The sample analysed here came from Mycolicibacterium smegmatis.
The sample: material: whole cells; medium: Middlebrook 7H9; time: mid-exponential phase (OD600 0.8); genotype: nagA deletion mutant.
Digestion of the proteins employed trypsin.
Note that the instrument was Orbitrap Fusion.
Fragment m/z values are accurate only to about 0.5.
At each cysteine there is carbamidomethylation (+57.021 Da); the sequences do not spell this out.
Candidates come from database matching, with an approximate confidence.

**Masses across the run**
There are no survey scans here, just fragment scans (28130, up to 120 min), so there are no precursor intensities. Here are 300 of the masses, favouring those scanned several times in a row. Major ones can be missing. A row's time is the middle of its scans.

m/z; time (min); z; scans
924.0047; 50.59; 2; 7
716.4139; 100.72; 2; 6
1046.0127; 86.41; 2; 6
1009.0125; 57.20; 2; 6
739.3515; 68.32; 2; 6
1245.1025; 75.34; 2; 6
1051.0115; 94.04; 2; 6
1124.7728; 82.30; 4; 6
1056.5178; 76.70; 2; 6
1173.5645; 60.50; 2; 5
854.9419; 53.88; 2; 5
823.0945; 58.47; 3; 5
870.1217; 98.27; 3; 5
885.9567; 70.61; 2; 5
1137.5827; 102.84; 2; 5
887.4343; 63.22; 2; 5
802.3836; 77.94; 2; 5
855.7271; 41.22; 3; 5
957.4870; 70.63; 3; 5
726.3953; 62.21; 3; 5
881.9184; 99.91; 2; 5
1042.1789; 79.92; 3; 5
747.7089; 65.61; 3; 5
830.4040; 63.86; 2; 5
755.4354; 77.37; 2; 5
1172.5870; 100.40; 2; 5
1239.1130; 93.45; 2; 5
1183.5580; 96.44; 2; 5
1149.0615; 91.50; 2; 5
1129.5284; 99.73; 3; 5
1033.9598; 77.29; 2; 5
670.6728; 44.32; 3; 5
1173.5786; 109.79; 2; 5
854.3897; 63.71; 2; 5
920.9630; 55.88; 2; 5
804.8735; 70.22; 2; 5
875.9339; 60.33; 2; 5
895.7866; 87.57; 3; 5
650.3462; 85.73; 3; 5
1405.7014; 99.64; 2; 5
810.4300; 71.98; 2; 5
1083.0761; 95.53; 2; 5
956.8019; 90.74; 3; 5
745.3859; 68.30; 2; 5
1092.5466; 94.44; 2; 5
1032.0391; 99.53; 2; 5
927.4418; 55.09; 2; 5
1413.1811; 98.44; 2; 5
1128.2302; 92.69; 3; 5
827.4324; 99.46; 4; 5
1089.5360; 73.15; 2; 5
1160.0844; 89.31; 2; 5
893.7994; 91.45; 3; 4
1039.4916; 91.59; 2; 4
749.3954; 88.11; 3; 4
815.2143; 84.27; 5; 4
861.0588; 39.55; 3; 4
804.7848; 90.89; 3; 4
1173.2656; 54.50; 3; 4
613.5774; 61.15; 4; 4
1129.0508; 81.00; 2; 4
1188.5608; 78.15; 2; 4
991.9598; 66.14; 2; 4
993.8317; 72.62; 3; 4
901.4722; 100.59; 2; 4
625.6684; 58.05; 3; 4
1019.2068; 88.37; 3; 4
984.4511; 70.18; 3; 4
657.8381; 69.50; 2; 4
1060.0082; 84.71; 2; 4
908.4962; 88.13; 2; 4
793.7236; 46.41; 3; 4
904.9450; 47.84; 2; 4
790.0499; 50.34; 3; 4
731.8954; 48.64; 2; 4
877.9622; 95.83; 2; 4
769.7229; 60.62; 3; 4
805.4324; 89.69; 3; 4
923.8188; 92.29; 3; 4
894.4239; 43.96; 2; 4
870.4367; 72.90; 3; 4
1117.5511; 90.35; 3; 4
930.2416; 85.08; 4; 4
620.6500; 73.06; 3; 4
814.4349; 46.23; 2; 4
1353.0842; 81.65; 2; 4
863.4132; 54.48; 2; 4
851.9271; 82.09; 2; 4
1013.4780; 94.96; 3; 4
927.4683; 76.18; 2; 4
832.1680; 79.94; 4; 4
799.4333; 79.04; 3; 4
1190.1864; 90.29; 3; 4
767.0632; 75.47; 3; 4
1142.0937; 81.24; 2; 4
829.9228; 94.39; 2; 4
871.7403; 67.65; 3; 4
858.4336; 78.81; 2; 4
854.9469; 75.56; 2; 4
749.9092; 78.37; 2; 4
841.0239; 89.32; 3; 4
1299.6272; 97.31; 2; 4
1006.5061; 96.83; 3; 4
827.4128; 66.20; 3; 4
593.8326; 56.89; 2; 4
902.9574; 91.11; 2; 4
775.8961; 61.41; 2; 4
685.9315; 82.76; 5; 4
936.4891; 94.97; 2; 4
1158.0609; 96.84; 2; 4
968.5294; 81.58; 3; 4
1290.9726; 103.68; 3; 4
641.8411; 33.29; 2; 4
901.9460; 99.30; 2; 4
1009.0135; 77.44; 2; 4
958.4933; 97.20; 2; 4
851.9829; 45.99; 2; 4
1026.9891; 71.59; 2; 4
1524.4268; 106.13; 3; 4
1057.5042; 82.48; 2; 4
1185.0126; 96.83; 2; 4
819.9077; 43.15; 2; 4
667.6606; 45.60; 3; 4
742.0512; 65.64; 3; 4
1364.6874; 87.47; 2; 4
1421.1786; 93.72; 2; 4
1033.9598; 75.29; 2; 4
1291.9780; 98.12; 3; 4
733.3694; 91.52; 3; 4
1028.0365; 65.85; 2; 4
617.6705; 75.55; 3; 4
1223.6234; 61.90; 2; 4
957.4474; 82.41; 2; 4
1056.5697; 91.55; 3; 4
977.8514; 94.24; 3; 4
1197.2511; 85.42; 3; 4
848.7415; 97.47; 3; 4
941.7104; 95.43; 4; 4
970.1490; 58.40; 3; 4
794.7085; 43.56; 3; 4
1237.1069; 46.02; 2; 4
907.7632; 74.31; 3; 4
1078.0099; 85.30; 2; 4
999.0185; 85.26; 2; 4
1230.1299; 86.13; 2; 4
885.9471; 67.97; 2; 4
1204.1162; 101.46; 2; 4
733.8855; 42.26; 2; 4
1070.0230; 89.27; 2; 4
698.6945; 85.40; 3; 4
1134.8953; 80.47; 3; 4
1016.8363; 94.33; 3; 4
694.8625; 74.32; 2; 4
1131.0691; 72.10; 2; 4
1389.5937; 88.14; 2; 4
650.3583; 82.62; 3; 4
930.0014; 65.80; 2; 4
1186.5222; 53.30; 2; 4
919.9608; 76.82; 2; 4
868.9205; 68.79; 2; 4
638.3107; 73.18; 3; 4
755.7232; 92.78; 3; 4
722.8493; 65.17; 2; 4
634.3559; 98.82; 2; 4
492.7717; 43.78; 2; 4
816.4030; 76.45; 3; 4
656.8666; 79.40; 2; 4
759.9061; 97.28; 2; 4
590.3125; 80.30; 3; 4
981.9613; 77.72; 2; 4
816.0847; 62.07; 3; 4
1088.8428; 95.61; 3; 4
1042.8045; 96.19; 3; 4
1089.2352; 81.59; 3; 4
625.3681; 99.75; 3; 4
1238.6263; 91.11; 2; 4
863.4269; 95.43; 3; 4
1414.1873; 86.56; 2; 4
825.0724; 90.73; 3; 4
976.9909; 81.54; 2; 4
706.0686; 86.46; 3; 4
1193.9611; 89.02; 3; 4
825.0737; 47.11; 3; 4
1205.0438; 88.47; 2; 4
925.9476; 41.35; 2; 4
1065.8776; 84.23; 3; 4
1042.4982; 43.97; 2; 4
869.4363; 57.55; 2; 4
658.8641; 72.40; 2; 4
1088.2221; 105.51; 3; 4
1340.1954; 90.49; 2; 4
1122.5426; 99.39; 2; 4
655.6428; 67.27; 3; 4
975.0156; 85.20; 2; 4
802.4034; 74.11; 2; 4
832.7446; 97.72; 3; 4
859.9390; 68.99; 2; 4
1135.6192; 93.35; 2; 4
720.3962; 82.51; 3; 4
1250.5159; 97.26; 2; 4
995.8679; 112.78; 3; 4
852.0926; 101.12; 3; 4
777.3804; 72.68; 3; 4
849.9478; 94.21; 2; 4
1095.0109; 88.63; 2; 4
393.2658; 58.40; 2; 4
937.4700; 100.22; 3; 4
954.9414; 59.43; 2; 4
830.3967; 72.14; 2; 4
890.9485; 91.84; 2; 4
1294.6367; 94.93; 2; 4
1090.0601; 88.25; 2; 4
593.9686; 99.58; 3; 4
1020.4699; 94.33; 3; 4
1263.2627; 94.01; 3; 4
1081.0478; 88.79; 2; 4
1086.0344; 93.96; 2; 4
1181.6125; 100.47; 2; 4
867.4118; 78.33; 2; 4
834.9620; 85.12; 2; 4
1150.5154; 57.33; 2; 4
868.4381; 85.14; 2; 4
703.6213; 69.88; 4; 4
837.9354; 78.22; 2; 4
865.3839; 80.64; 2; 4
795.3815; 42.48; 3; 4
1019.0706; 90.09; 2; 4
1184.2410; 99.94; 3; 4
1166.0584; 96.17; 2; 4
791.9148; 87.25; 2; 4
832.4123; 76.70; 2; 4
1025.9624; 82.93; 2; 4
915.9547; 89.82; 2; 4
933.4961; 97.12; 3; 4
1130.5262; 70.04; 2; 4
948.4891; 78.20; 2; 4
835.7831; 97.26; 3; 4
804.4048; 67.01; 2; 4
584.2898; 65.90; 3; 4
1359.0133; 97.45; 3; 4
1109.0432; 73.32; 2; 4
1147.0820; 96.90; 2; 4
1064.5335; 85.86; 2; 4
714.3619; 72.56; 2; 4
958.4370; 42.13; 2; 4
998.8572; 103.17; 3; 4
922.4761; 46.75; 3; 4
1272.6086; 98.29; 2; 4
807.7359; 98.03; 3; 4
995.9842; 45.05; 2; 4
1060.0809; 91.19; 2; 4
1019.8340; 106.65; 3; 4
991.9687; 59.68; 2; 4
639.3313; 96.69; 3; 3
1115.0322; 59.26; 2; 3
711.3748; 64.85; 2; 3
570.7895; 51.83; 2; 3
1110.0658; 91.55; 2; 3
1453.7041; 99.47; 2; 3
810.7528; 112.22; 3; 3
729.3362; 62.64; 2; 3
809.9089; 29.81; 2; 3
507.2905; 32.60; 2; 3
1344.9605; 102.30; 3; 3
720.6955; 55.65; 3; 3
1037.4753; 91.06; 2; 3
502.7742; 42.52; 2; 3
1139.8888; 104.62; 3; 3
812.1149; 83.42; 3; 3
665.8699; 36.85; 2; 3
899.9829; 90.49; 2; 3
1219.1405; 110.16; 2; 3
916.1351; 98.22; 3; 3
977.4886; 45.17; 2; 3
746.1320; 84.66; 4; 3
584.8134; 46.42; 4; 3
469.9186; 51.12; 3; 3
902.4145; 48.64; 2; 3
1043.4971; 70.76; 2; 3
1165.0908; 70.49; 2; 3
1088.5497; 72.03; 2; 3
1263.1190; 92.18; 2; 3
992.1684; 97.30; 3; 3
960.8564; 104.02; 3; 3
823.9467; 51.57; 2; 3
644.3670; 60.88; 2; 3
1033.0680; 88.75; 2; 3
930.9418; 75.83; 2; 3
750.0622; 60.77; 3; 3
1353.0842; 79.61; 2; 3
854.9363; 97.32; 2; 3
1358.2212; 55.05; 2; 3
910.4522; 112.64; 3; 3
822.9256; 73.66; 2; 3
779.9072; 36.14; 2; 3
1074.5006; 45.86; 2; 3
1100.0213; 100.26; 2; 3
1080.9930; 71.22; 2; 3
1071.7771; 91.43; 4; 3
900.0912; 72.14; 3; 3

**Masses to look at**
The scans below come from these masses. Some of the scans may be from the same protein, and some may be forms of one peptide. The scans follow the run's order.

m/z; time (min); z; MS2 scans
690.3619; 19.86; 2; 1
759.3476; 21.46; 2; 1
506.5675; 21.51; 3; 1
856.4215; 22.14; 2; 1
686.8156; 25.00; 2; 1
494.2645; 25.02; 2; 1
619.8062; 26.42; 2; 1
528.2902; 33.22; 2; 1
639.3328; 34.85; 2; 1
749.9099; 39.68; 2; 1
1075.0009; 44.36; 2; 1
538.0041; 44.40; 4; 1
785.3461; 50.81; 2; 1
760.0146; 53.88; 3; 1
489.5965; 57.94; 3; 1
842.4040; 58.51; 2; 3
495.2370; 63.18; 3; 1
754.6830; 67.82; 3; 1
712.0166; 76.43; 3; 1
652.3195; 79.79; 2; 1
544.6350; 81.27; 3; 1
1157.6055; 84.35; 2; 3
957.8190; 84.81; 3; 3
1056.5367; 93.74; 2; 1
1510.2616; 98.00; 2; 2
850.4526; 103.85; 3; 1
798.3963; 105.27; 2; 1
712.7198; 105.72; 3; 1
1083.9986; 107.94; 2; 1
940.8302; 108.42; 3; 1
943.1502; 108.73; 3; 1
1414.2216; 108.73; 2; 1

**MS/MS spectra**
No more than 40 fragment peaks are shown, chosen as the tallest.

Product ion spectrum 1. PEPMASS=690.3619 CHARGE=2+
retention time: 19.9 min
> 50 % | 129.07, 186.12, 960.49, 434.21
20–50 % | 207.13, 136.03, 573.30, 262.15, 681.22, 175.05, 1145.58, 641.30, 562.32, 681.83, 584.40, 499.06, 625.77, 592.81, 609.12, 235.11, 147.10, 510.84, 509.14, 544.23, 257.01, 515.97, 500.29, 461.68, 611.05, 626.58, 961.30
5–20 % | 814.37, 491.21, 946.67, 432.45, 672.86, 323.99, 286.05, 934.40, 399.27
Peak annotations: 147.10 [y1 +K], 262.15 [y2 +D], 434.21 [y4 +GD], 562.32 [y5 +K], 960.49 [y9], 1145.58 [y11 +GK], 573.30 [y11++], 609.12 [y12++ +A], 235.11 [b2 +YA], 946.67 [b9], 129.07 [y1-H2O], 544.23 [y5-H2O], 207.13 [a2], 681.22 [parent-H2O++], 961.30 [y9 isotope]
Proposed peptide: YAGKGEVIKGDDK
Probability: 99%
Protein: Methanol:N,N-dimethyl-4-nitrosoaniline oxidoreductase (MSMEI_6081, I7GAD7)

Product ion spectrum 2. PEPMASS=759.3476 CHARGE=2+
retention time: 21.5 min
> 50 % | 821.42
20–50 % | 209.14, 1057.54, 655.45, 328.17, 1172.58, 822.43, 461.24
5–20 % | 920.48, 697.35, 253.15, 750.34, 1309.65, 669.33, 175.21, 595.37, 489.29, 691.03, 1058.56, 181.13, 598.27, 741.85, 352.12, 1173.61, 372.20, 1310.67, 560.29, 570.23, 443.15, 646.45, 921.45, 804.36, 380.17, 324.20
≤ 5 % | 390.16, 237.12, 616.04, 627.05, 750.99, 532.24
Peak annotations: 175.21 [y1 +R], 595.37 [y5], 821.42 [y7 +PE], 920.48 [y8 +V], 1057.54 [y9 +H], 1172.58 [y10 +D], 1309.65 [y11 +H], 655.45 [y11++], 691.03 [y12++ +A], 209.14 [b2 +HA], 461.24 [b4 +HD], 598.27 [b5 +H], 697.35 [b6 +V], 804.36 [y7-NH3], 646.45 [y11-H2O++], 328.17 [b3-H2O], 443.15 [b4-H2O], 181.13 [a2], 570.23 [a5], 669.33 [a6], 750.34 [parent-H2O++], 822.43 [y7 isotope], 921.45 [y8 isotope], 1058.56 [y9 isotope], 1173.61 [y10 isotope], 1310.67 [y11 isotope]
Proposed peptide: HAHDHVPESGFER
Probability: 99%
Protein: Iron-sulfur-binding reductase (MSMEI_0673, I7FE09)

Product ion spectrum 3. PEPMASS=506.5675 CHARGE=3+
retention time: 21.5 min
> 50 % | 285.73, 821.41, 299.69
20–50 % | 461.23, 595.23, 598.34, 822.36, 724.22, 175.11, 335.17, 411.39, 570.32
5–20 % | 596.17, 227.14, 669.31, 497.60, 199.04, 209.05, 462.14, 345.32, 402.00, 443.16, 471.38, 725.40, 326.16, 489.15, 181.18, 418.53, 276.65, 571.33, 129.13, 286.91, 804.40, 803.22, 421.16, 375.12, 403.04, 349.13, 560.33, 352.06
The same neutral mass as scan 2, in a different charge state and at about the same time. Shared peaks include scan 2's b2, b5, y1, y5 and y7.
Peak annotations: 175.11 [y1 +R], 595.23 [y5], 724.22 [y6 +E], 821.41 [y7 +P], 411.39 [y7++], 209.05 [b2 +HA], 598.34 [b5 +HDH], 299.69 [b5++], 349.13 [b6++ +V], 443.16 [b4-H2O], 181.18 [a2], 596.17 [y5 isotope], 725.40 [y6 isotope], 822.36 [y7 isotope]
Proposed peptide: HAHDHVPESGFER
Probability: 99%
Protein: Iron-sulfur-binding reductase (MSMEI_0673, I7FE09)

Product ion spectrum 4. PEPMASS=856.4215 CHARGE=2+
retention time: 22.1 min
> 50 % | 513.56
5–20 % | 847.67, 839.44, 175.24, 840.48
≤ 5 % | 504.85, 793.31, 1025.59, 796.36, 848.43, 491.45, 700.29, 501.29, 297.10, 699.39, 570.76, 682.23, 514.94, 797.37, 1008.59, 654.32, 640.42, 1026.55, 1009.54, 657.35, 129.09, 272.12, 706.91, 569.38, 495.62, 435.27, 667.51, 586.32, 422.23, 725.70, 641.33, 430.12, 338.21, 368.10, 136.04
Peak annotations: 175.24 [y1 +R], 501.29 [y4 +PTQ], 1025.59 [y9], 513.56 [y9++], 570.76 [y10++ +D], 699.39 [y13++ +AGE], 640.42 [y5-NH3], 839.44 [y7-H2O], 1008.59 [y9-NH3], 297.10 [b3-H2O], 847.67 [parent-H2O++], 1026.55 [y9 isotope]
Proposed peptide: EQGAGEDPATVRPTQR
Probability: 90%
Protein: Polyprenol monophosphomannose synthase (ppm1, A0QZ12)

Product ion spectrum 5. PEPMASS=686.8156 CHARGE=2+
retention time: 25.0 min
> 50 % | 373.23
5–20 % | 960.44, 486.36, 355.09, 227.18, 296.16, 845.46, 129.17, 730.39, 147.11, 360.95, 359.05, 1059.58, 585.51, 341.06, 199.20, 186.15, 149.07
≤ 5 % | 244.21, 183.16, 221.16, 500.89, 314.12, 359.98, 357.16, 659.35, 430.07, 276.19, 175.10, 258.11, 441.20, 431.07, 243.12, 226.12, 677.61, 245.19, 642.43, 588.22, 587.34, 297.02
Peak annotations: 175.10 [y1 +R], 441.20 [y3 +HE], 588.22 [y4 +F], 659.35 [y5 +A], 730.39 [y6 +A], 845.46 [y7 +D], 960.44 [y8 +D], 1059.58 [y9 +V], 186.15 [b2 +AN], 314.12 [b3 +Q], 296.16 [b3-H2O]
Proposed peptide: ANQVDDAAFHER
Probability: 99%
Protein: Long-chain-fatty-acid--CoA ligase FadD13 (fadD35, I7GFK9)

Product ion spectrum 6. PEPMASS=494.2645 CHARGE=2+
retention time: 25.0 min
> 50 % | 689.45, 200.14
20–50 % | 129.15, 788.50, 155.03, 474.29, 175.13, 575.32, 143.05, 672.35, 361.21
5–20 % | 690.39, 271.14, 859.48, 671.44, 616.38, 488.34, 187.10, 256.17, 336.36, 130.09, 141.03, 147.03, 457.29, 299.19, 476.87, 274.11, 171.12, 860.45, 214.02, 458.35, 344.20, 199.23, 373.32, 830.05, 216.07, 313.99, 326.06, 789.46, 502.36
Peak annotations: 175.13 [y1 +R], 361.21 [y3 +GE], 474.29 [y4 +L], 575.32 [y5 +T], 689.45 [y6 +N], 788.50 [y7 +V], 859.48 [y8 +A], 129.15 [b2 +GA], 200.14 [b3 +A], 299.19 [b4 +V], 344.20 [y3-NH3], 457.29 [y4-NH3], 671.44 [y6-H2O], 672.35 [y6-NH3], 336.36 [y6-H2O++], 271.14 [a4], 690.39 [y6 isotope], 789.46 [y7 isotope], 860.45 [y8 isotope]
Proposed peptide: GAAVNTLGER
Probability: 99%
Protein: Iron-sulfur-binding reductase (MSMEI_0673, I7FE09)

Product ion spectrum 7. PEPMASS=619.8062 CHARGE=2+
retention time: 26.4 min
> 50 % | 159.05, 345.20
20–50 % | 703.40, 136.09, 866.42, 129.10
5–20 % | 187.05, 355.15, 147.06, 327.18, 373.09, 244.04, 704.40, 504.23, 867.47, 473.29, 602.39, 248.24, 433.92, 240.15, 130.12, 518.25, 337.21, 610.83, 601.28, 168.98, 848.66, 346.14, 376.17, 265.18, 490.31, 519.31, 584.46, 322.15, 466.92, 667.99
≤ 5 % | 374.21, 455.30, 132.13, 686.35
Peak annotations: 147.06 [y1 +K], 248.24 [y2 +T], 345.20 [y3 +P], 473.29 [y4 +K], 602.39 [y5 +E], 703.40 [y6 +T], 866.42 [y7 +Y], 433.92 [y7++], 187.05 [b2 +EG], 373.09 [b3 +W], 129.10 [y1-H2O], 327.18 [y3-H2O], 455.30 [y4-H2O], 584.46 [y5-H2O], 686.35 [y6-NH3], 168.98 [b2-H2O], 355.15 [b3-H2O], 518.25 [b4-H2O], 610.83 [parent-H2O++], 136.09 [Imm-Y], 704.40 [y6 isotope], 867.47 [y7 isotope]
Proposed peptide: EGWYTEKPTK
Probability: 99%
Protein: Homoserine O-acetyltransferase (MSMEI_6590, I7GG46)

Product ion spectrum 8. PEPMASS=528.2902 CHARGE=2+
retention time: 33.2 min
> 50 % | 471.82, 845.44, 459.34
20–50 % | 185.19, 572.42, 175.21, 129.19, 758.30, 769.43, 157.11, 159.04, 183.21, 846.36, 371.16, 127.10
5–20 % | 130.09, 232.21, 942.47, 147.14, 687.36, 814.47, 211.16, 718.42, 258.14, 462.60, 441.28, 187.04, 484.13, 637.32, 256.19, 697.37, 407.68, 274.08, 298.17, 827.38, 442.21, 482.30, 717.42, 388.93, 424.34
Peak annotations: 147.14 [y1 +K], 459.34 [y4 +PSQ], 572.42 [y5 +L], 687.36 [y6 +D], 758.30 [y7 +A], 845.44 [y8 +S], 942.47 [y9 +P], 471.82 [y9++], 211.16 [b2 +LP], 298.17 [b3 +S], 484.13 [b5 +AD], 129.19 [y1-H2O], 258.14 [y2-NH3], 441.28 [y4-H2O], 183.21 [a2], 846.36 [y8 isotope]
Proposed peptide: LPSADLPSQK
Probability: 99%
Protein: Ribosome maturation factor RimP (rimP, A0QVM3)

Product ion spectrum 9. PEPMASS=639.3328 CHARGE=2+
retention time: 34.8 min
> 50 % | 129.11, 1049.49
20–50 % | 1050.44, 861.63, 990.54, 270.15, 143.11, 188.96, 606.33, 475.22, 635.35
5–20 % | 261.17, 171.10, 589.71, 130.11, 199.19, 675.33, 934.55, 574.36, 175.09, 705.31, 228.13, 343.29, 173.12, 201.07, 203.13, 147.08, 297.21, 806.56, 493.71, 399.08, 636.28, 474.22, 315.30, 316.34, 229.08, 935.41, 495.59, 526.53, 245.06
Peak annotations: 147.08 [y1 +K], 261.17 [y2 +N], 475.22 [y4 +TL], 574.36 [y5 +V], 675.33 [y6 +T], 861.63 [y8 +DA], 990.54 [y9 +E], 188.96 [b2 +ST], 129.11 [y1-H2O], 171.10 [b2-H2O], 270.15 [b3-H2O], 399.08 [b4-H2O]
Proposed peptide: STVEDATVTLNK
Probability: 99%
Protein: Transcriptional regulator, MarR family protein (MSMEG_1492, A0QSI6)

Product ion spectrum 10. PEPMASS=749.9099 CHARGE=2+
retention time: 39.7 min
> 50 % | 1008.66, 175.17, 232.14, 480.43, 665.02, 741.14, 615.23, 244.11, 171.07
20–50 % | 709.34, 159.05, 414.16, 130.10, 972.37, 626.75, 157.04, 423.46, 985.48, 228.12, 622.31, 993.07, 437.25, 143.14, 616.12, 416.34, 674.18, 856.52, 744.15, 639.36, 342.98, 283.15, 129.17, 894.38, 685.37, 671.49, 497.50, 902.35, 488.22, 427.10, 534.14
Peak annotations: 175.17 [y1 +R], 639.36 [y5], 437.25 [y7++ +FS], 615.23 [y10++ +QVE], 665.02 [y11++ +V], 171.07 [b2 +AV], 497.50 [b5 +VQV], 856.52 [y7-NH3], 143.14 [a2], 741.14 [parent-H2O++]
Proposed peptide: AVVQVEFSPPNRR
Probability: 99%
Protein: Ribosome maturation factor RimP (rimP, A0QVM3)

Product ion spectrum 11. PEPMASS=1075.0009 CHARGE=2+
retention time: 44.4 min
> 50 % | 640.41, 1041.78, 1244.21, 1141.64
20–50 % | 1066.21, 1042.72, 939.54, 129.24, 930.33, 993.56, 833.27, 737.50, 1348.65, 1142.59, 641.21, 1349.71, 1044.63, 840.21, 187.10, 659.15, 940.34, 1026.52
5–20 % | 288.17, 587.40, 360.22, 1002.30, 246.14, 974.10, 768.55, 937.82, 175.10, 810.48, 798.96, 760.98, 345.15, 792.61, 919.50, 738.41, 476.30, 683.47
Peak annotations: 175.10 [y1 +R], 246.14 [y2 +A], 640.41 [y6], 993.56 [y9 +HTD], 659.15 [y12++ +HAD], 939.54 [y17++], 1026.52 [y19++ +SS], 833.27 [b8], 974.10 [y18-H2O++], 1066.21 [parent-H2O++]
Proposed peptide: PSSPDSFDHADHTDPIALAR
Probability: 90%
Protein: Transcriptional regulator, MarR family protein (MSMEG_1492, A0QSI6)

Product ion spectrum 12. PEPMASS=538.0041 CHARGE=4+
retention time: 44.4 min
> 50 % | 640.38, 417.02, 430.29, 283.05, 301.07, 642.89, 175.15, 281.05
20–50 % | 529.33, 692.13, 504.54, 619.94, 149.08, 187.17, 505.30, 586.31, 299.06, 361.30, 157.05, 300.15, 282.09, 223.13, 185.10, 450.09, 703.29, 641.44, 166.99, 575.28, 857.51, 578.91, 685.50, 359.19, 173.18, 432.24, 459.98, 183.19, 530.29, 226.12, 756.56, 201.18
Peak annotations: 175.15 [y1 +R], 359.19 [y3 +LA], 430.29 [y4 +A], 640.38 [y6 +PI], 185.10 [b2 +PS], 578.91 [b11++], 432.24 [b12+++ +H], 166.99 [b2-H2O], 157.05 [a2 or y1-H2O], 641.44 [y6 isotope]
Proposed peptide: PSSPDSFDHADHTDPIALAR
Probability: 90%
Protein: Transcriptional regulator, MarR family protein (MSMEG_1492, A0QSI6)

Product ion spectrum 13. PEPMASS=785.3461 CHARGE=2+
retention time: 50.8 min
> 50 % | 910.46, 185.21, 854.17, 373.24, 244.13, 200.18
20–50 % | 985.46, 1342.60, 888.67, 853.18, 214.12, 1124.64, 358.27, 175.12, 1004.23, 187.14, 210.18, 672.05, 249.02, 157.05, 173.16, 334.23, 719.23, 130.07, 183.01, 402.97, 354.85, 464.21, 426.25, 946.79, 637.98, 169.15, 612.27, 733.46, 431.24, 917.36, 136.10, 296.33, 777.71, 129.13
Peak annotations: 175.12 [y1 +R], 853.18 [y7], 910.46 [y8 +G], 1124.64 [y10 +DV], 1342.60 [y12 +FA], 672.05 [y12++], 157.05 [y1-H2O], 210.18 [b2-H2O], 358.27 [b3-NH3], 917.36 [b9-H2O], 200.18 [a2]
Proposed peptide: QVFADVGMSDEESR
Probability: 90%
Protein: Transcriptional regulator, MarR family protein (MSMEG_1492, A0QSI6)

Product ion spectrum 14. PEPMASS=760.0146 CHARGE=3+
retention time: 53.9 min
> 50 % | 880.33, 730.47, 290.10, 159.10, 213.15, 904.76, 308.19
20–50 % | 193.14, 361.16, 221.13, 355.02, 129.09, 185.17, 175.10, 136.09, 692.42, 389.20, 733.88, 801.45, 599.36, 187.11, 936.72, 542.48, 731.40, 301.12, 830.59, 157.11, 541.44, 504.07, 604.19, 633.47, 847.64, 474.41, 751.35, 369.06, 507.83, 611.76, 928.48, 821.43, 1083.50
Peak annotations: 175.10 [y1 +R], 633.47 [y5], 730.47 [y6 +P], 801.45 [y7 +A], 692.42 [y13++], 830.59 [y15++ +EM(ox)], 880.33 [y16++ +V], 936.72 [y17++ +L], 221.13 [b2 +GY], 308.19 [b3 +S], 541.44 [b10++], 157.11 [y1-H2O], 821.43 [y15-H2O++], 290.10 [b3-H2O], 389.20 [b4-H2O], 193.14 [a2], 136.09 [Imm-Y], 731.40 [y6 isotope]
Proposed peptide: GYSVLVEM(ox)DADGSHAPEELSR
Probability: 99%
Protein: Polyprenol monophosphomannose synthase (ppm1, A0QZ12)

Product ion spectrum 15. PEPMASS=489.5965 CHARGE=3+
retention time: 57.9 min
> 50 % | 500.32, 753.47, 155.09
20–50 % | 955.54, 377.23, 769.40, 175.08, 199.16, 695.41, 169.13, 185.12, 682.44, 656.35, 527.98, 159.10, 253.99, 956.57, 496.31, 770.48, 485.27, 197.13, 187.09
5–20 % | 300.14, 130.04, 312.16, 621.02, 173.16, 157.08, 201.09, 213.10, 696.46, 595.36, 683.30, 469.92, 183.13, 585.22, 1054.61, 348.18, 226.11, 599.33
Peak annotations: 175.08 [y1 +R], 312.16 [y2 +H], 213.10 [y3++ +L], 496.31 [y4 +A], 595.36 [y5 +V], 682.44 [y6 +S], 769.40 [y7 +S], 955.54 [y8 +W], 1054.61 [y9 +V], 527.98 [y9++], 201.09 [b2 +IS], 183.13 [b2-H2O], 173.16 [a2], 157.08 [y1-H2O or y2++], 159.10 [Imm-W], 683.30 [y6 isotope], 770.48 [y7 isotope], 956.57 [y8 isotope]
Proposed peptide: ISDPVWSSVALHR
Probability: 90%
Protein: Coproheme decarboxylase (chdC, A0QW25)

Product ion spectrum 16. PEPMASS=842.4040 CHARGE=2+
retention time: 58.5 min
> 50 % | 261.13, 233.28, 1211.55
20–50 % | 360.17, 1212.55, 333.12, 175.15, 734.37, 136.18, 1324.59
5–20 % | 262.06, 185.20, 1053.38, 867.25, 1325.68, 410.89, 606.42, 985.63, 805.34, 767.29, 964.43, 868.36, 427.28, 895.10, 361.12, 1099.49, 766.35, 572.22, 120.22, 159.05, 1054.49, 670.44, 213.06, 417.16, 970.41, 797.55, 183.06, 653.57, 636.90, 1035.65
Peak annotations: 175.15 [y1 +R], 333.12 [y3 +SA], 766.35 [y7], 867.25 [y8 +T], 1053.38 [y10 +GE], 1211.55 [y12 +GT], 1324.59 [y13 +L], 261.13 [b2 +FL], 360.17 [b3 +V], 670.44 [b7-H2O], 233.28 [a2], 606.42 [y12++ or y6], 1054.49 [y10 isotope], 1212.55 [y12 isotope], 1325.68 [y13 isotope]
Proposed peptide: FLVLGTGETCTGDSAR
Probability: 99%
Protein: Iron-sulfur-binding reductase (MSMEI_0673, I7FE09)

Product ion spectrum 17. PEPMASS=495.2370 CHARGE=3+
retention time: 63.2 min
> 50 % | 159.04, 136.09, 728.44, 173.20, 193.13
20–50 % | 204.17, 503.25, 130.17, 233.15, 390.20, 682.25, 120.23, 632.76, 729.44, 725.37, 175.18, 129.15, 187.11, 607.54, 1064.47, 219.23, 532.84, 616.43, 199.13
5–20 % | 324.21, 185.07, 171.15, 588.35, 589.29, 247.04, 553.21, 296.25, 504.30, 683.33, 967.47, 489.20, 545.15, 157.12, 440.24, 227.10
Peak annotations: 204.17 [y2 +GK], 390.20 [y4 +GE], 503.25 [y5 +I], 616.43 [y6 +L], 324.21 [b2 +HW], 553.21 [b4 +DN], 682.25 [b5 +E], 129.15 [y1-H2O], 187.11 [y2-NH3], 296.25 [a2], 489.20 [parent-H2O+++], 159.04 [Imm-W], 504.30 [y5 isotope], 683.33 [b5 isotope]
Proposed peptide: HWDNEWLIGEGK
Probability: 99%
Protein: Homoserine O-acetyltransferase (MSMEI_6590, I7GG46)

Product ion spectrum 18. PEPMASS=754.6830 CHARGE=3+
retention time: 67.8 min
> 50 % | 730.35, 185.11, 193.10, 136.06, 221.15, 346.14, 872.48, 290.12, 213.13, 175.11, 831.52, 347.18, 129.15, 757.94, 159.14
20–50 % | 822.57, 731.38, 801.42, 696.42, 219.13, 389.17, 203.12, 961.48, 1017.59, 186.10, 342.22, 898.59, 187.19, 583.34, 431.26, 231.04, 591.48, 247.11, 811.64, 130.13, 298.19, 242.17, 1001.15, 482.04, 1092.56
Compared with scan 14, this peptide measures about 15.99 Da lighter. Recurring here: scan 14's b2, y1, y6 and y7. Moved by the same mass, divided by the ion's charge: scan 14's y15++ to 822.57.
Peak annotations: 175.11 [y1 +R], 730.35 [y6], 801.42 [y7 +A], 757.94 [y14++], 822.57 [y15++ +E], 221.15 [b2 +GY], 1001.15 [b19++], 193.10 [a2], 136.06 [Imm-Y]
Proposed peptide: GYSVLVEMDADGSHAPEELSR
Probability: 90%
Protein: Polyprenol monophosphomannose synthase (ppm1, A0QZ12)

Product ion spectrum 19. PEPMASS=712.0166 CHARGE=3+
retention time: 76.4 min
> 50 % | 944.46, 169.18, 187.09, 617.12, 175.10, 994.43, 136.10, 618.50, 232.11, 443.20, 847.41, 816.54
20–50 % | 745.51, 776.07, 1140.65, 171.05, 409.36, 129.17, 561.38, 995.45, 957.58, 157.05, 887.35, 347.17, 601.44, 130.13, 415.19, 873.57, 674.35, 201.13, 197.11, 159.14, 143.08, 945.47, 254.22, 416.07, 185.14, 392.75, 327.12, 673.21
Peak annotations: 175.10 [y1 +R], 232.11 [y2 +G], 347.17 [y3 +D], 561.38 [y5 +VD], 674.35 [y6 +L], 745.51 [y7 +A], 816.54 [y8 +A], 887.35 [y9 +A], 944.46 [y10 +G], 1140.65 [y12 +PV], 673.21 [y14++ +GF], 443.20 [b4], 847.41 [b8], 994.43 [b9 +F], 136.10 [Imm-Y], 945.47 [y10 isotope], 995.45 [b9 isotope]
Proposed peptide: HAYAPYSGFPVGAAALVDDGR
Probability: 99%
Protein: Cytidine deaminase (cdd, I7F960)

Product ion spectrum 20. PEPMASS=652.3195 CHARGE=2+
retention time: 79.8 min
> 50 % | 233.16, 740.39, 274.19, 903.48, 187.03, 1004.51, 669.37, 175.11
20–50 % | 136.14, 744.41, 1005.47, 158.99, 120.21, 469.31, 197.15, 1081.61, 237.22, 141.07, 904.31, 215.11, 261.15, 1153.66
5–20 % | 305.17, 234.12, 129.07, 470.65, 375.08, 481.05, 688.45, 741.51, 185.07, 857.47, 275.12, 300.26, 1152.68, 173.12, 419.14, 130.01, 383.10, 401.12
Peak annotations: 175.11 [y1 +R], 469.31 [y3 +FF], 669.37 [y5 +AE], 740.39 [y6 +A], 903.48 [y7 +Y], 1004.51 [y8 +T], 187.03 [b2 +GE], 300.26 [b3 +I], 401.12 [b4 +T], 305.17 [y2-NH3], 383.10 [b4-H2O], 688.45 [b7-H2O], 158.99 [a2], 120.21 [Imm-F], 136.14 [Imm-Y], 741.51 [y6 isotope], 904.31 [y7 isotope], 1005.47 [y8 isotope]
Proposed peptide: GEITYAAEFFR
Probability: 98%
Protein: [NADP+] succinate-semialdehyde dehydrogenase (MSMEG_2488, A0QV89)

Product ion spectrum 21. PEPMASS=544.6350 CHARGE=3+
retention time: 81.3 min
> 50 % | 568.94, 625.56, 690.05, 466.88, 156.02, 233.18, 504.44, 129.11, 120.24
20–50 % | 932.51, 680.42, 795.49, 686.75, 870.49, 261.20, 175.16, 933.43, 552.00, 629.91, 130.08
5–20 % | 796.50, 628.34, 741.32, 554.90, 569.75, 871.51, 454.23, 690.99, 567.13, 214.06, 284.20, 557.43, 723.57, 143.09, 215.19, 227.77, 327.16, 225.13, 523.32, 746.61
Peak annotations: 175.16 [y1 +R], 284.20 [y5++], 680.42 [y6 +I], 795.49 [y7 +D], 932.51 [y8 +H], 466.88 [y8++], 523.32 [y9++ +I], 552.00 [y10++ +G], 629.91 [y12++ +GV], 686.75 [y13++ +L], 261.20 [b2 +FL], 233.18 [a2], 120.24 [Imm-F], 796.50 [y7 isotope], 933.43 [y8 isotope]
Proposed peptide: FLLGVGIHDITAGYR
Probability: 99%
Protein: Polyprenol monophosphomannose synthase (ppm1, A0QZ12)

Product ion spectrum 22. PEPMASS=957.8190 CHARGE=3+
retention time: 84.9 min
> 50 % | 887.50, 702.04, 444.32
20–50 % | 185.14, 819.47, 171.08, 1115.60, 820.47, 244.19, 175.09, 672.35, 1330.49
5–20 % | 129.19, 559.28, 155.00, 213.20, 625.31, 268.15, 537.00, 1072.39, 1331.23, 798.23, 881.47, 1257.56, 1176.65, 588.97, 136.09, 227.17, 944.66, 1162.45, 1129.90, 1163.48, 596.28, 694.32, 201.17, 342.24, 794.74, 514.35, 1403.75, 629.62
Peak annotations: 175.09 [y1 +R], 444.32 [y4 +GLV], 559.28 [y5 +D], 672.35 [y6 +I], 819.47 [y7 +F], 1176.65 [y10 +DNK], 588.97 [y10++], 702.04 [y12++ +PE], 794.74 [y14++ +AN], 944.66 [y18++], 798.23 [y22+++], 1330.49 [y25++ +PGI], 887.50 [y25+++], 213.20 [b2 +VI], 625.31 [b6-H2O], 185.14 [a2], 136.09 [Imm-Y], 820.47 [y7 isotope]
Proposed peptide: VIPGIYGHFAGGDANPEDNKFIDGLVR
Probability: 90%
Protein: Homoserine O-acetyltransferase (MSMEI_6590, I7GG46)

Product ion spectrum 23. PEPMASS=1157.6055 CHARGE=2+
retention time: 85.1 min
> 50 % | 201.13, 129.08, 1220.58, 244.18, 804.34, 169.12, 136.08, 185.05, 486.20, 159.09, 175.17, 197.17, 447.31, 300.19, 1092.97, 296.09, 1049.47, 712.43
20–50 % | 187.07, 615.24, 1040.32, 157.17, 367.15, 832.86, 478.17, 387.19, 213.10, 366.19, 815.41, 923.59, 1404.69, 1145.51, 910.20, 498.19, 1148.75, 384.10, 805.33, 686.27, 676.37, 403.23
Peak annotations: 175.17 [y1 +R], 815.41 [y8], 1049.47 [y10 +AY], 1220.58 [y12 +GN], 1404.69 [y14 +AL], 201.13 [b2 +SL], 300.19 [b3 +V], 615.24 [b6 +EGE], 712.43 [b7 +P], 157.17 [y1-H2O], 486.20 [b5 or y4], 1148.75 [parent-H2O++], 136.08 [Imm-Y]
Proposed peptide: SLVEGEPVVALGNAYGSNAPLTR
Probability: 90%
Protein: Serine protease PepA (MSMEI_6124, I7GGA6)

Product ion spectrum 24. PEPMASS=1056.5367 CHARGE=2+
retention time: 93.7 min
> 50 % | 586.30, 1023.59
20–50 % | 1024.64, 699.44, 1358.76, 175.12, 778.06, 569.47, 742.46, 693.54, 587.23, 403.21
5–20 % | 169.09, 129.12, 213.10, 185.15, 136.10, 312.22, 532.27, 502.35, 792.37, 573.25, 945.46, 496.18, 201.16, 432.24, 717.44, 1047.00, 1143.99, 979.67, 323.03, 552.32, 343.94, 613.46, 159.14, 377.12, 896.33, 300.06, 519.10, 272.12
Peak annotations: 175.12 [y1 +R], 586.30 [y4 +PQW], 699.44 [y5 +I], 1023.59 [y8 +PNI], 1358.76 [y11 +GYD], 778.06 [y13++ +PV], 201.16 [b2-H2O], 136.10 [Imm-Y], 159.14 [Imm-W], 587.23 [y4 isotope], 1024.64 [y8 isotope]
Proposed peptide: FANGPAPVGYDPNIIPQWR
Probability: 90%
Protein: Uncharacterized protein (MSMEI_0938, I7FEY9)

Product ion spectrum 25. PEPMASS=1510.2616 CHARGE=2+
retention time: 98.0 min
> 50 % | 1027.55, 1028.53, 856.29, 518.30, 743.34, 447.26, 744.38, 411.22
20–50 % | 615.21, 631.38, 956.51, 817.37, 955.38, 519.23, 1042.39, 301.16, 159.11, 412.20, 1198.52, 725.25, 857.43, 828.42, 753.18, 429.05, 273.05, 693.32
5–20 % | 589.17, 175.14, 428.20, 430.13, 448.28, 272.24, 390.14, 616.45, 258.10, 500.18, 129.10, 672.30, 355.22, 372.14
Peak annotations: 390.14 [y4], 447.26 [y5 +G], 518.30 [y6 +A], 631.38 [y7 +I], 817.37 [y8 +W], 1027.55 [y10 +PL], 301.16 [b2 +HY], 429.05 [b3 +Q], 500.18 [b4 +A], 615.21 [b5 +D], 672.30 [b6 +G], 743.34 [b7 +A], 856.29 [b8 +I], 955.38 [b9 +V], 1042.39 [b10 +S], 129.10 [y1-H2O], 258.10 [y2-H2O], 372.14 [y4-H2O], 411.22 [b3-H2O], 725.25 [b7-H2O], 273.05 [a2], 828.42 [a8], 159.11 [Imm-W], 448.28 [y5 isotope], 857.43 [b8 isotope], 1028.53 [y10 isotope]
Proposed peptide: HYQADGAIVSPTPLQEDGIPLWIAGGGEK
Probability: 99%
Protein: Luciferase-like protein (MSMEI_5564, I7GFN4)

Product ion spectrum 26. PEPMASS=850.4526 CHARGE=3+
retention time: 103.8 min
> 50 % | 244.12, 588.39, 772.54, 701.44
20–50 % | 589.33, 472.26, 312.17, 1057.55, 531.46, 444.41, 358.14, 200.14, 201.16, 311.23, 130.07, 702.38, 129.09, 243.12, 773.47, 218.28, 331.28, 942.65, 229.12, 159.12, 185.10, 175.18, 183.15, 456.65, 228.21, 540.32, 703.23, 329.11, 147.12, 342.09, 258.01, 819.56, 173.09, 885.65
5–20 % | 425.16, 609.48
Peak annotations: 147.12 [y1 +K], 218.28 [y2 +A], 183.15 [y3++ +F], 456.65 [y8++], 701.44 [y13++], 243.12 [b2 +IE], 819.56 [b16++], 129.09 [y1-H2O], 130.07 [y1-NH3], 200.14 [y2-H2O]
Proposed peptide: IEQLAVPARAVGGFVEMSLDTFAK
Probability: 90%
Protein: ABC transporter permease (MSMEG_5902, A0R4P0)

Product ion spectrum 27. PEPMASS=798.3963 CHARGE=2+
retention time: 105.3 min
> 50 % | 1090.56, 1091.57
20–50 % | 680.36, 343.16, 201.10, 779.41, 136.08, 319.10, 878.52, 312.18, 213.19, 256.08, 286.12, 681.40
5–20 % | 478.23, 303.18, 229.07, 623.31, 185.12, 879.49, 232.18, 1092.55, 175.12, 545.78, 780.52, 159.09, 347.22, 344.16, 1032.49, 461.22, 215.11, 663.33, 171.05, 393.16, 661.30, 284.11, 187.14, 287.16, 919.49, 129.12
Peak annotations: 175.12 [y1 +R], 232.18 [y2 +G], 623.31 [y5 +PFF], 680.36 [y6 +G], 779.41 [y7 +V], 878.52 [y8 +V], 1090.56 [y10 +PD], 545.78 [y10++], 229.07 [b2 +DL], 286.12 [b3 +G], 343.16 [b4 +G], 215.11 [y2-NH3], 663.33 [y6-NH3], 201.10 [a2], 478.23 [a5], 136.08 [Imm-Y], 681.40 [y6 isotope], 780.52 [y7 isotope], 879.49 [y8 isotope], 1091.57 [y10 isotope]
Proposed peptide: DLGGYPDVVGPFFGR
Probability: 99%
Protein: Ferritin-like domain-containing protein (MSMEI_3340, I7FM56)

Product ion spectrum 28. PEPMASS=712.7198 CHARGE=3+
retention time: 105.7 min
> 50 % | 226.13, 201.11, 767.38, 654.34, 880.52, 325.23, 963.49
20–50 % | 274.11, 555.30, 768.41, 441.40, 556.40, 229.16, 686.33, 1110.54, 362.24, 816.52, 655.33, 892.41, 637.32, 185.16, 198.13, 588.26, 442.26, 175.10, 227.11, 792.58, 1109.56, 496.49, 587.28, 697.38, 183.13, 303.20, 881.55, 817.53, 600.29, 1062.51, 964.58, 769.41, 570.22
Peak annotations: 175.10 [y1 +R], 555.30 [y4 +NHE], 654.34 [y5 +V], 767.38 [y6 +I], 880.52 [y7 +L], 1109.56 [y9 +TQ], 792.58 [y13++], 229.16 [b2 +VE], 201.11 [a2], 655.33 [y5 isotope], 768.41 [y6 isotope], 881.55 [y7 isotope]
Proposed peptide: VEPQVFDVLTQLIVNHER
Probability: 99%
Protein: Alpha/beta hydrolase fold protein (MSMEI_3765, I7FNE2)

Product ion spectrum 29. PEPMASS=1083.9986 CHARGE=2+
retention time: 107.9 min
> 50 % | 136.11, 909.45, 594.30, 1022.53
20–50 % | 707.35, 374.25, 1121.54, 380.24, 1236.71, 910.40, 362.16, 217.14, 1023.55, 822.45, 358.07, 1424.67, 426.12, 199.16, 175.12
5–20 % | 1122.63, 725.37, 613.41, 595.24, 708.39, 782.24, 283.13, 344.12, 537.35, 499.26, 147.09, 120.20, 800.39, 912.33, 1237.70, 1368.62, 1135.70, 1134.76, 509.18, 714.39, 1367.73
Peak annotations: 147.09 [y1 +K], 374.25 [y4 +GGL], 537.35 [y5 +Y], 594.30 [y6 +G], 707.35 [y7 +L], 822.45 [y8 +D], 909.45 [y9 +S], 1022.53 [y10 +L], 1121.54 [y11 +V], 1236.71 [y12 +D], 1367.73 [y13 +M], 1424.67 [y14 +G], 217.14 [b2 +ES], 380.24 [b3 +Y], 800.39 [b7], 199.16 [b2-H2O], 362.16 [b3-H2O], 509.18 [b4-H2O], 725.37 [b6-H2O], 782.24 [b7-H2O], 499.26 [a4], 120.20 [Imm-F], 136.11 [Imm-Y], 595.24 [y6 isotope], 708.39 [y7 isotope], 910.40 [y9 isotope], 1023.55 [y10 isotope], 1122.63 [y11 isotope], 1237.70 [y12 isotope], 1368.62 [y13 isotope]
Proposed peptide: ESYFDTGMDVLSDLGYGGLK
Probability: 99%
Protein: Transcriptional regulator (MSMEG_0091, A0QNL9)

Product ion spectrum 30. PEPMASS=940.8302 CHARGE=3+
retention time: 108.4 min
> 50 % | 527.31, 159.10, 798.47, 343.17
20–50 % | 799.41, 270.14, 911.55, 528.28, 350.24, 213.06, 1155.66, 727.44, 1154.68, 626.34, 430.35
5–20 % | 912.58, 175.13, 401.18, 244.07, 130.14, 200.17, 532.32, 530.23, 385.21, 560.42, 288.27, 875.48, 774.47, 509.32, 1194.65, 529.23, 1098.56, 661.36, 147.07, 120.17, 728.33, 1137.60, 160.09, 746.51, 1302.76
Peak annotations: 147.07 [y1 +K], 343.17 [y3 +PV], 430.35 [y4 +S], 527.31 [y5 +P], 626.34 [y6 +V], 727.44 [y7 +T], 798.47 [y8 +A], 911.55 [y9 +I], 1154.68 [y11 +GW], 213.06 [b2 +VL], 350.24 [b3 +H], 560.42 [b5 +PI], 746.51 [b6 +W], 875.48 [b7 +E], 1137.60 [b9 +FD], 1194.65 [b10 +G], 130.14 [y1-NH3], 509.32 [y5-H2O], 532.32 [a5], 120.17 [Imm-F], 159.10 [Imm-W], 528.28 [y5 isotope], 728.33 [y7 isotope], 912.58 [y9 isotope]
Proposed peptide: VLHPIWEFDGPDLFGWIATVPSPVK
Probability: 99%
Protein: Uncharacterized protein (MSMEI_0938, I7FEY9)

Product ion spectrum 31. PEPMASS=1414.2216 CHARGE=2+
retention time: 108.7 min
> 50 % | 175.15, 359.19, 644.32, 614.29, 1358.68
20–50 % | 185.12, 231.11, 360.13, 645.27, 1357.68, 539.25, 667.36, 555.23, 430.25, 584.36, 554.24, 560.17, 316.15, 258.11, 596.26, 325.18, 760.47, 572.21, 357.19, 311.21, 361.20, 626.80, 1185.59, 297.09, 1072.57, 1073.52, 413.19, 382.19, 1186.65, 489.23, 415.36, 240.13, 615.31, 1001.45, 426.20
Peak annotations: 175.15 [y1 +R], 644.32 [y5], 1001.45 [y8 +LED], 1072.57 [y9 +A], 1185.59 [y10 +L], 185.12 [b2 +AL], 614.29 [b6], 596.26 [b6-H2O], 667.36 [b7-H2O], 258.11 [a3], 1357.68 [y12 or b13]
Proposed peptide: ALTEQAAPFDEALLGDLALEDQLLDR
Probability: 90%
Protein: Ferritin-like domain-containing protein (MSMEI_3340, I7FM56)

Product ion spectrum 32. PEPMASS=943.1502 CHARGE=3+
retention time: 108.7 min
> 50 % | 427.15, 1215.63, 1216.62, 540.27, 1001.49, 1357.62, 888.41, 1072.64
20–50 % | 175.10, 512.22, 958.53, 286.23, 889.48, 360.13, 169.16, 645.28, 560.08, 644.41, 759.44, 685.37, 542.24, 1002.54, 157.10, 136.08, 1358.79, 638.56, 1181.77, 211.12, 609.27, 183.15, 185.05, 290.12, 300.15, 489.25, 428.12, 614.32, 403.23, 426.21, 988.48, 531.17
The same neutral mass as scan 31, in a different charge state and at about the same time. The peaks in common include that scan's b2, b6, y1, y5, y8 and y9.
Peak annotations: 175.10 [y1 +R], 290.12 [y2 +D], 403.23 [y3 +L], 644.41 [y5 +QL], 759.44 [y6 +D], 888.41 [y7 +E], 1001.49 [y8 +L], 1072.64 [y9 +A], 185.05 [b2 +AL], 286.23 [b3 +T], 614.32 [b6 +EQA], 685.37 [b7 +A], 157.10 [a2 or y1-H2O], 1357.62 [y12 or b13], 889.48 [y7 isotope], 1002.54 [y8 isotope]
Proposed peptide: ALTEQAAPFDEALLGDLALEDQLLDR
Probability: 99%
Protein: Ferritin-like domain-containing protein (MSMEI_3340, I7FM56)

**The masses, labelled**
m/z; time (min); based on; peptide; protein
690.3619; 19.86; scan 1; YAGKGEVIKGDDK; Methanol:N,N-dimethyl-4-nitrosoaniline oxidoreductase (I7GAD7)
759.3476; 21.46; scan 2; HAHDHVPESGFER; Iron-sulfur-binding reductase (I7FE09)
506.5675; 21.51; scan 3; HAHDHVPESGFER; Iron-sulfur-binding reductase (I7FE09)
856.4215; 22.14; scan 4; EQGAGEDPATVRPTQR; ppm1
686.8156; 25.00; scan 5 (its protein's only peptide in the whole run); ANQVDDAAFHER; fadD35 (rests on one peptide)
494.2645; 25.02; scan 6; GAAVNTLGER; Iron-sulfur-binding reductase (I7FE09)
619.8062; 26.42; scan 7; EGWYTEKPTK; Homoserine O-acetyltransferase (I7GG46)
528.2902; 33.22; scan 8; LPSADLPSQK; rimP
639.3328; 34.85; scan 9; STVEDATVTLNK; Transcriptional regulator, MarR family protein (A0QSI6)
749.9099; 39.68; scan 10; AVVQVEFSPPNRR; rimP
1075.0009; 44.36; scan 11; PSSPDSFDHADHTDPIALAR; Transcriptional regulator, MarR family protein (A0QSI6)
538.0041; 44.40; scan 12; PSSPDSFDHADHTDPIALAR; Transcriptional regulator, MarR family protein (A0QSI6)
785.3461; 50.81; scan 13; QVFADVGMSDEESR; Transcriptional regulator, MarR family protein (A0QSI6)
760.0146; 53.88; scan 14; GYSVLVEM(ox)DADGSHAPEELSR; ppm1
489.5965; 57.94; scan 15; ISDPVWSSVALHR; chdC
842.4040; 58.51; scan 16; FLVLGTGETCTGDSAR; Iron-sulfur-binding reductase (I7FE09)
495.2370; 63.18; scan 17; HWDNEWLIGEGK; Homoserine O-acetyltransferase (I7GG46)
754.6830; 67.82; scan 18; GYSVLVEMDADGSHAPEELSR; ppm1
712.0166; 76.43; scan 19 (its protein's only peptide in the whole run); HAYAPYSGFPVGAAALVDDGR; cdd (rests on one peptide)
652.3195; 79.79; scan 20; GEITYAAEFFR; [NADP+] succinate-semialdehyde dehydrogenase (A0QV89)
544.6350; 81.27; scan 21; FLLGVGIHDITAGYR; ppm1
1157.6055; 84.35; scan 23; SLVEGEPVVALGNAYGSNAPLTR; Serine protease PepA (I7GGA6)
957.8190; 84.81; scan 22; VIPGIYGHFAGGDANPEDNKFIDGLVR; Homoserine O-acetyltransferase (I7GG46)
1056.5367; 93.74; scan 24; FANGPAPVGYDPNIIPQWR; Uncharacterized protein (I7FEY9)
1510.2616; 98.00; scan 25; HYQADGAIVSPTPLQEDGIPLWIAGGGEK; Luciferase-like protein (I7GFN4)
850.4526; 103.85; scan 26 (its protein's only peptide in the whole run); IEQLAVPARAVGGFVEMSLDTFAK; ABC transporter permease (A0R4P0) (rests on one peptide)
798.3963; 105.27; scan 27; DLGGYPDVVGPFFGR; Ferritin-like domain-containing protein (I7FM56)
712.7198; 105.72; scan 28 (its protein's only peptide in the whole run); VEPQVFDVLTQLIVNHER; Alpha/beta hydrolase fold protein (I7FNE2) (rests on one peptide)
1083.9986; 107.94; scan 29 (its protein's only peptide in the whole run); ESYFDTGMDVLSDLGYGGLK; Transcriptional regulator (A0QNL9) (rests on one peptide)
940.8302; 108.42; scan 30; VLHPIWEFDGPDLFGWIATVPSPVK; Uncharacterized protein (I7FEY9)
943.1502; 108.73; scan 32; ALTEQAAPFDEALLGDLALEDQLLDR; Ferritin-like domain-containing protein (I7FM56)
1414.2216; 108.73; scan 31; ALTEQAAPFDEALLGDLALEDQLLDR; Ferritin-like domain-containing protein (I7FM56)

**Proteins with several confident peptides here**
- Scans 2, 3, 6 and 16: 3 peptides of Iron-sulfur-binding reductase (MSMEI_0673, I7FE09). These scans cover residues 178-187, 369-381 and 529-544 of its 1042 residues.
- Scans 4, 14, 18 and 21: 3 peptides of Polyprenol monophosphomannose synthase (ppm1, A0QZ12). These scans cover residues 8-23, 105-125 and 168-182 of its 265 residues.
- Scans 7, 17 and 22: 3 peptides of Homoserine O-acetyltransferase (MSMEI_6590, I7GG46). These scans cover residues 74-85, 203-212 and 330-356 of its 361 residues.
- Scans 8 and 10: 2 peptides of Ribosome maturation factor RimP (rimP, A0QVM3). These scans cover residues 7-16 and 155-167 of its 181 residues.
- Scans 9, 11, 12 and 13: 3 peptides of Transcriptional regulator, MarR family protein (MSMEG_1492, A0QSI6). These scans cover residues 2-21 and 132-157 of its 173 residues.
- Scans 24 and 30: 2 peptides of Uncharacterized protein (MSMEI_0938, I7FEY9). These scans cover residues 36-60 and 104-122 of its 160 residues.
- Scans 27, 31 and 32: 2 peptides of Ferritin-like domain-containing protein (MSMEI_3340, I7FM56). These scans cover residues 78-92 and 99-124 of its 335 residues.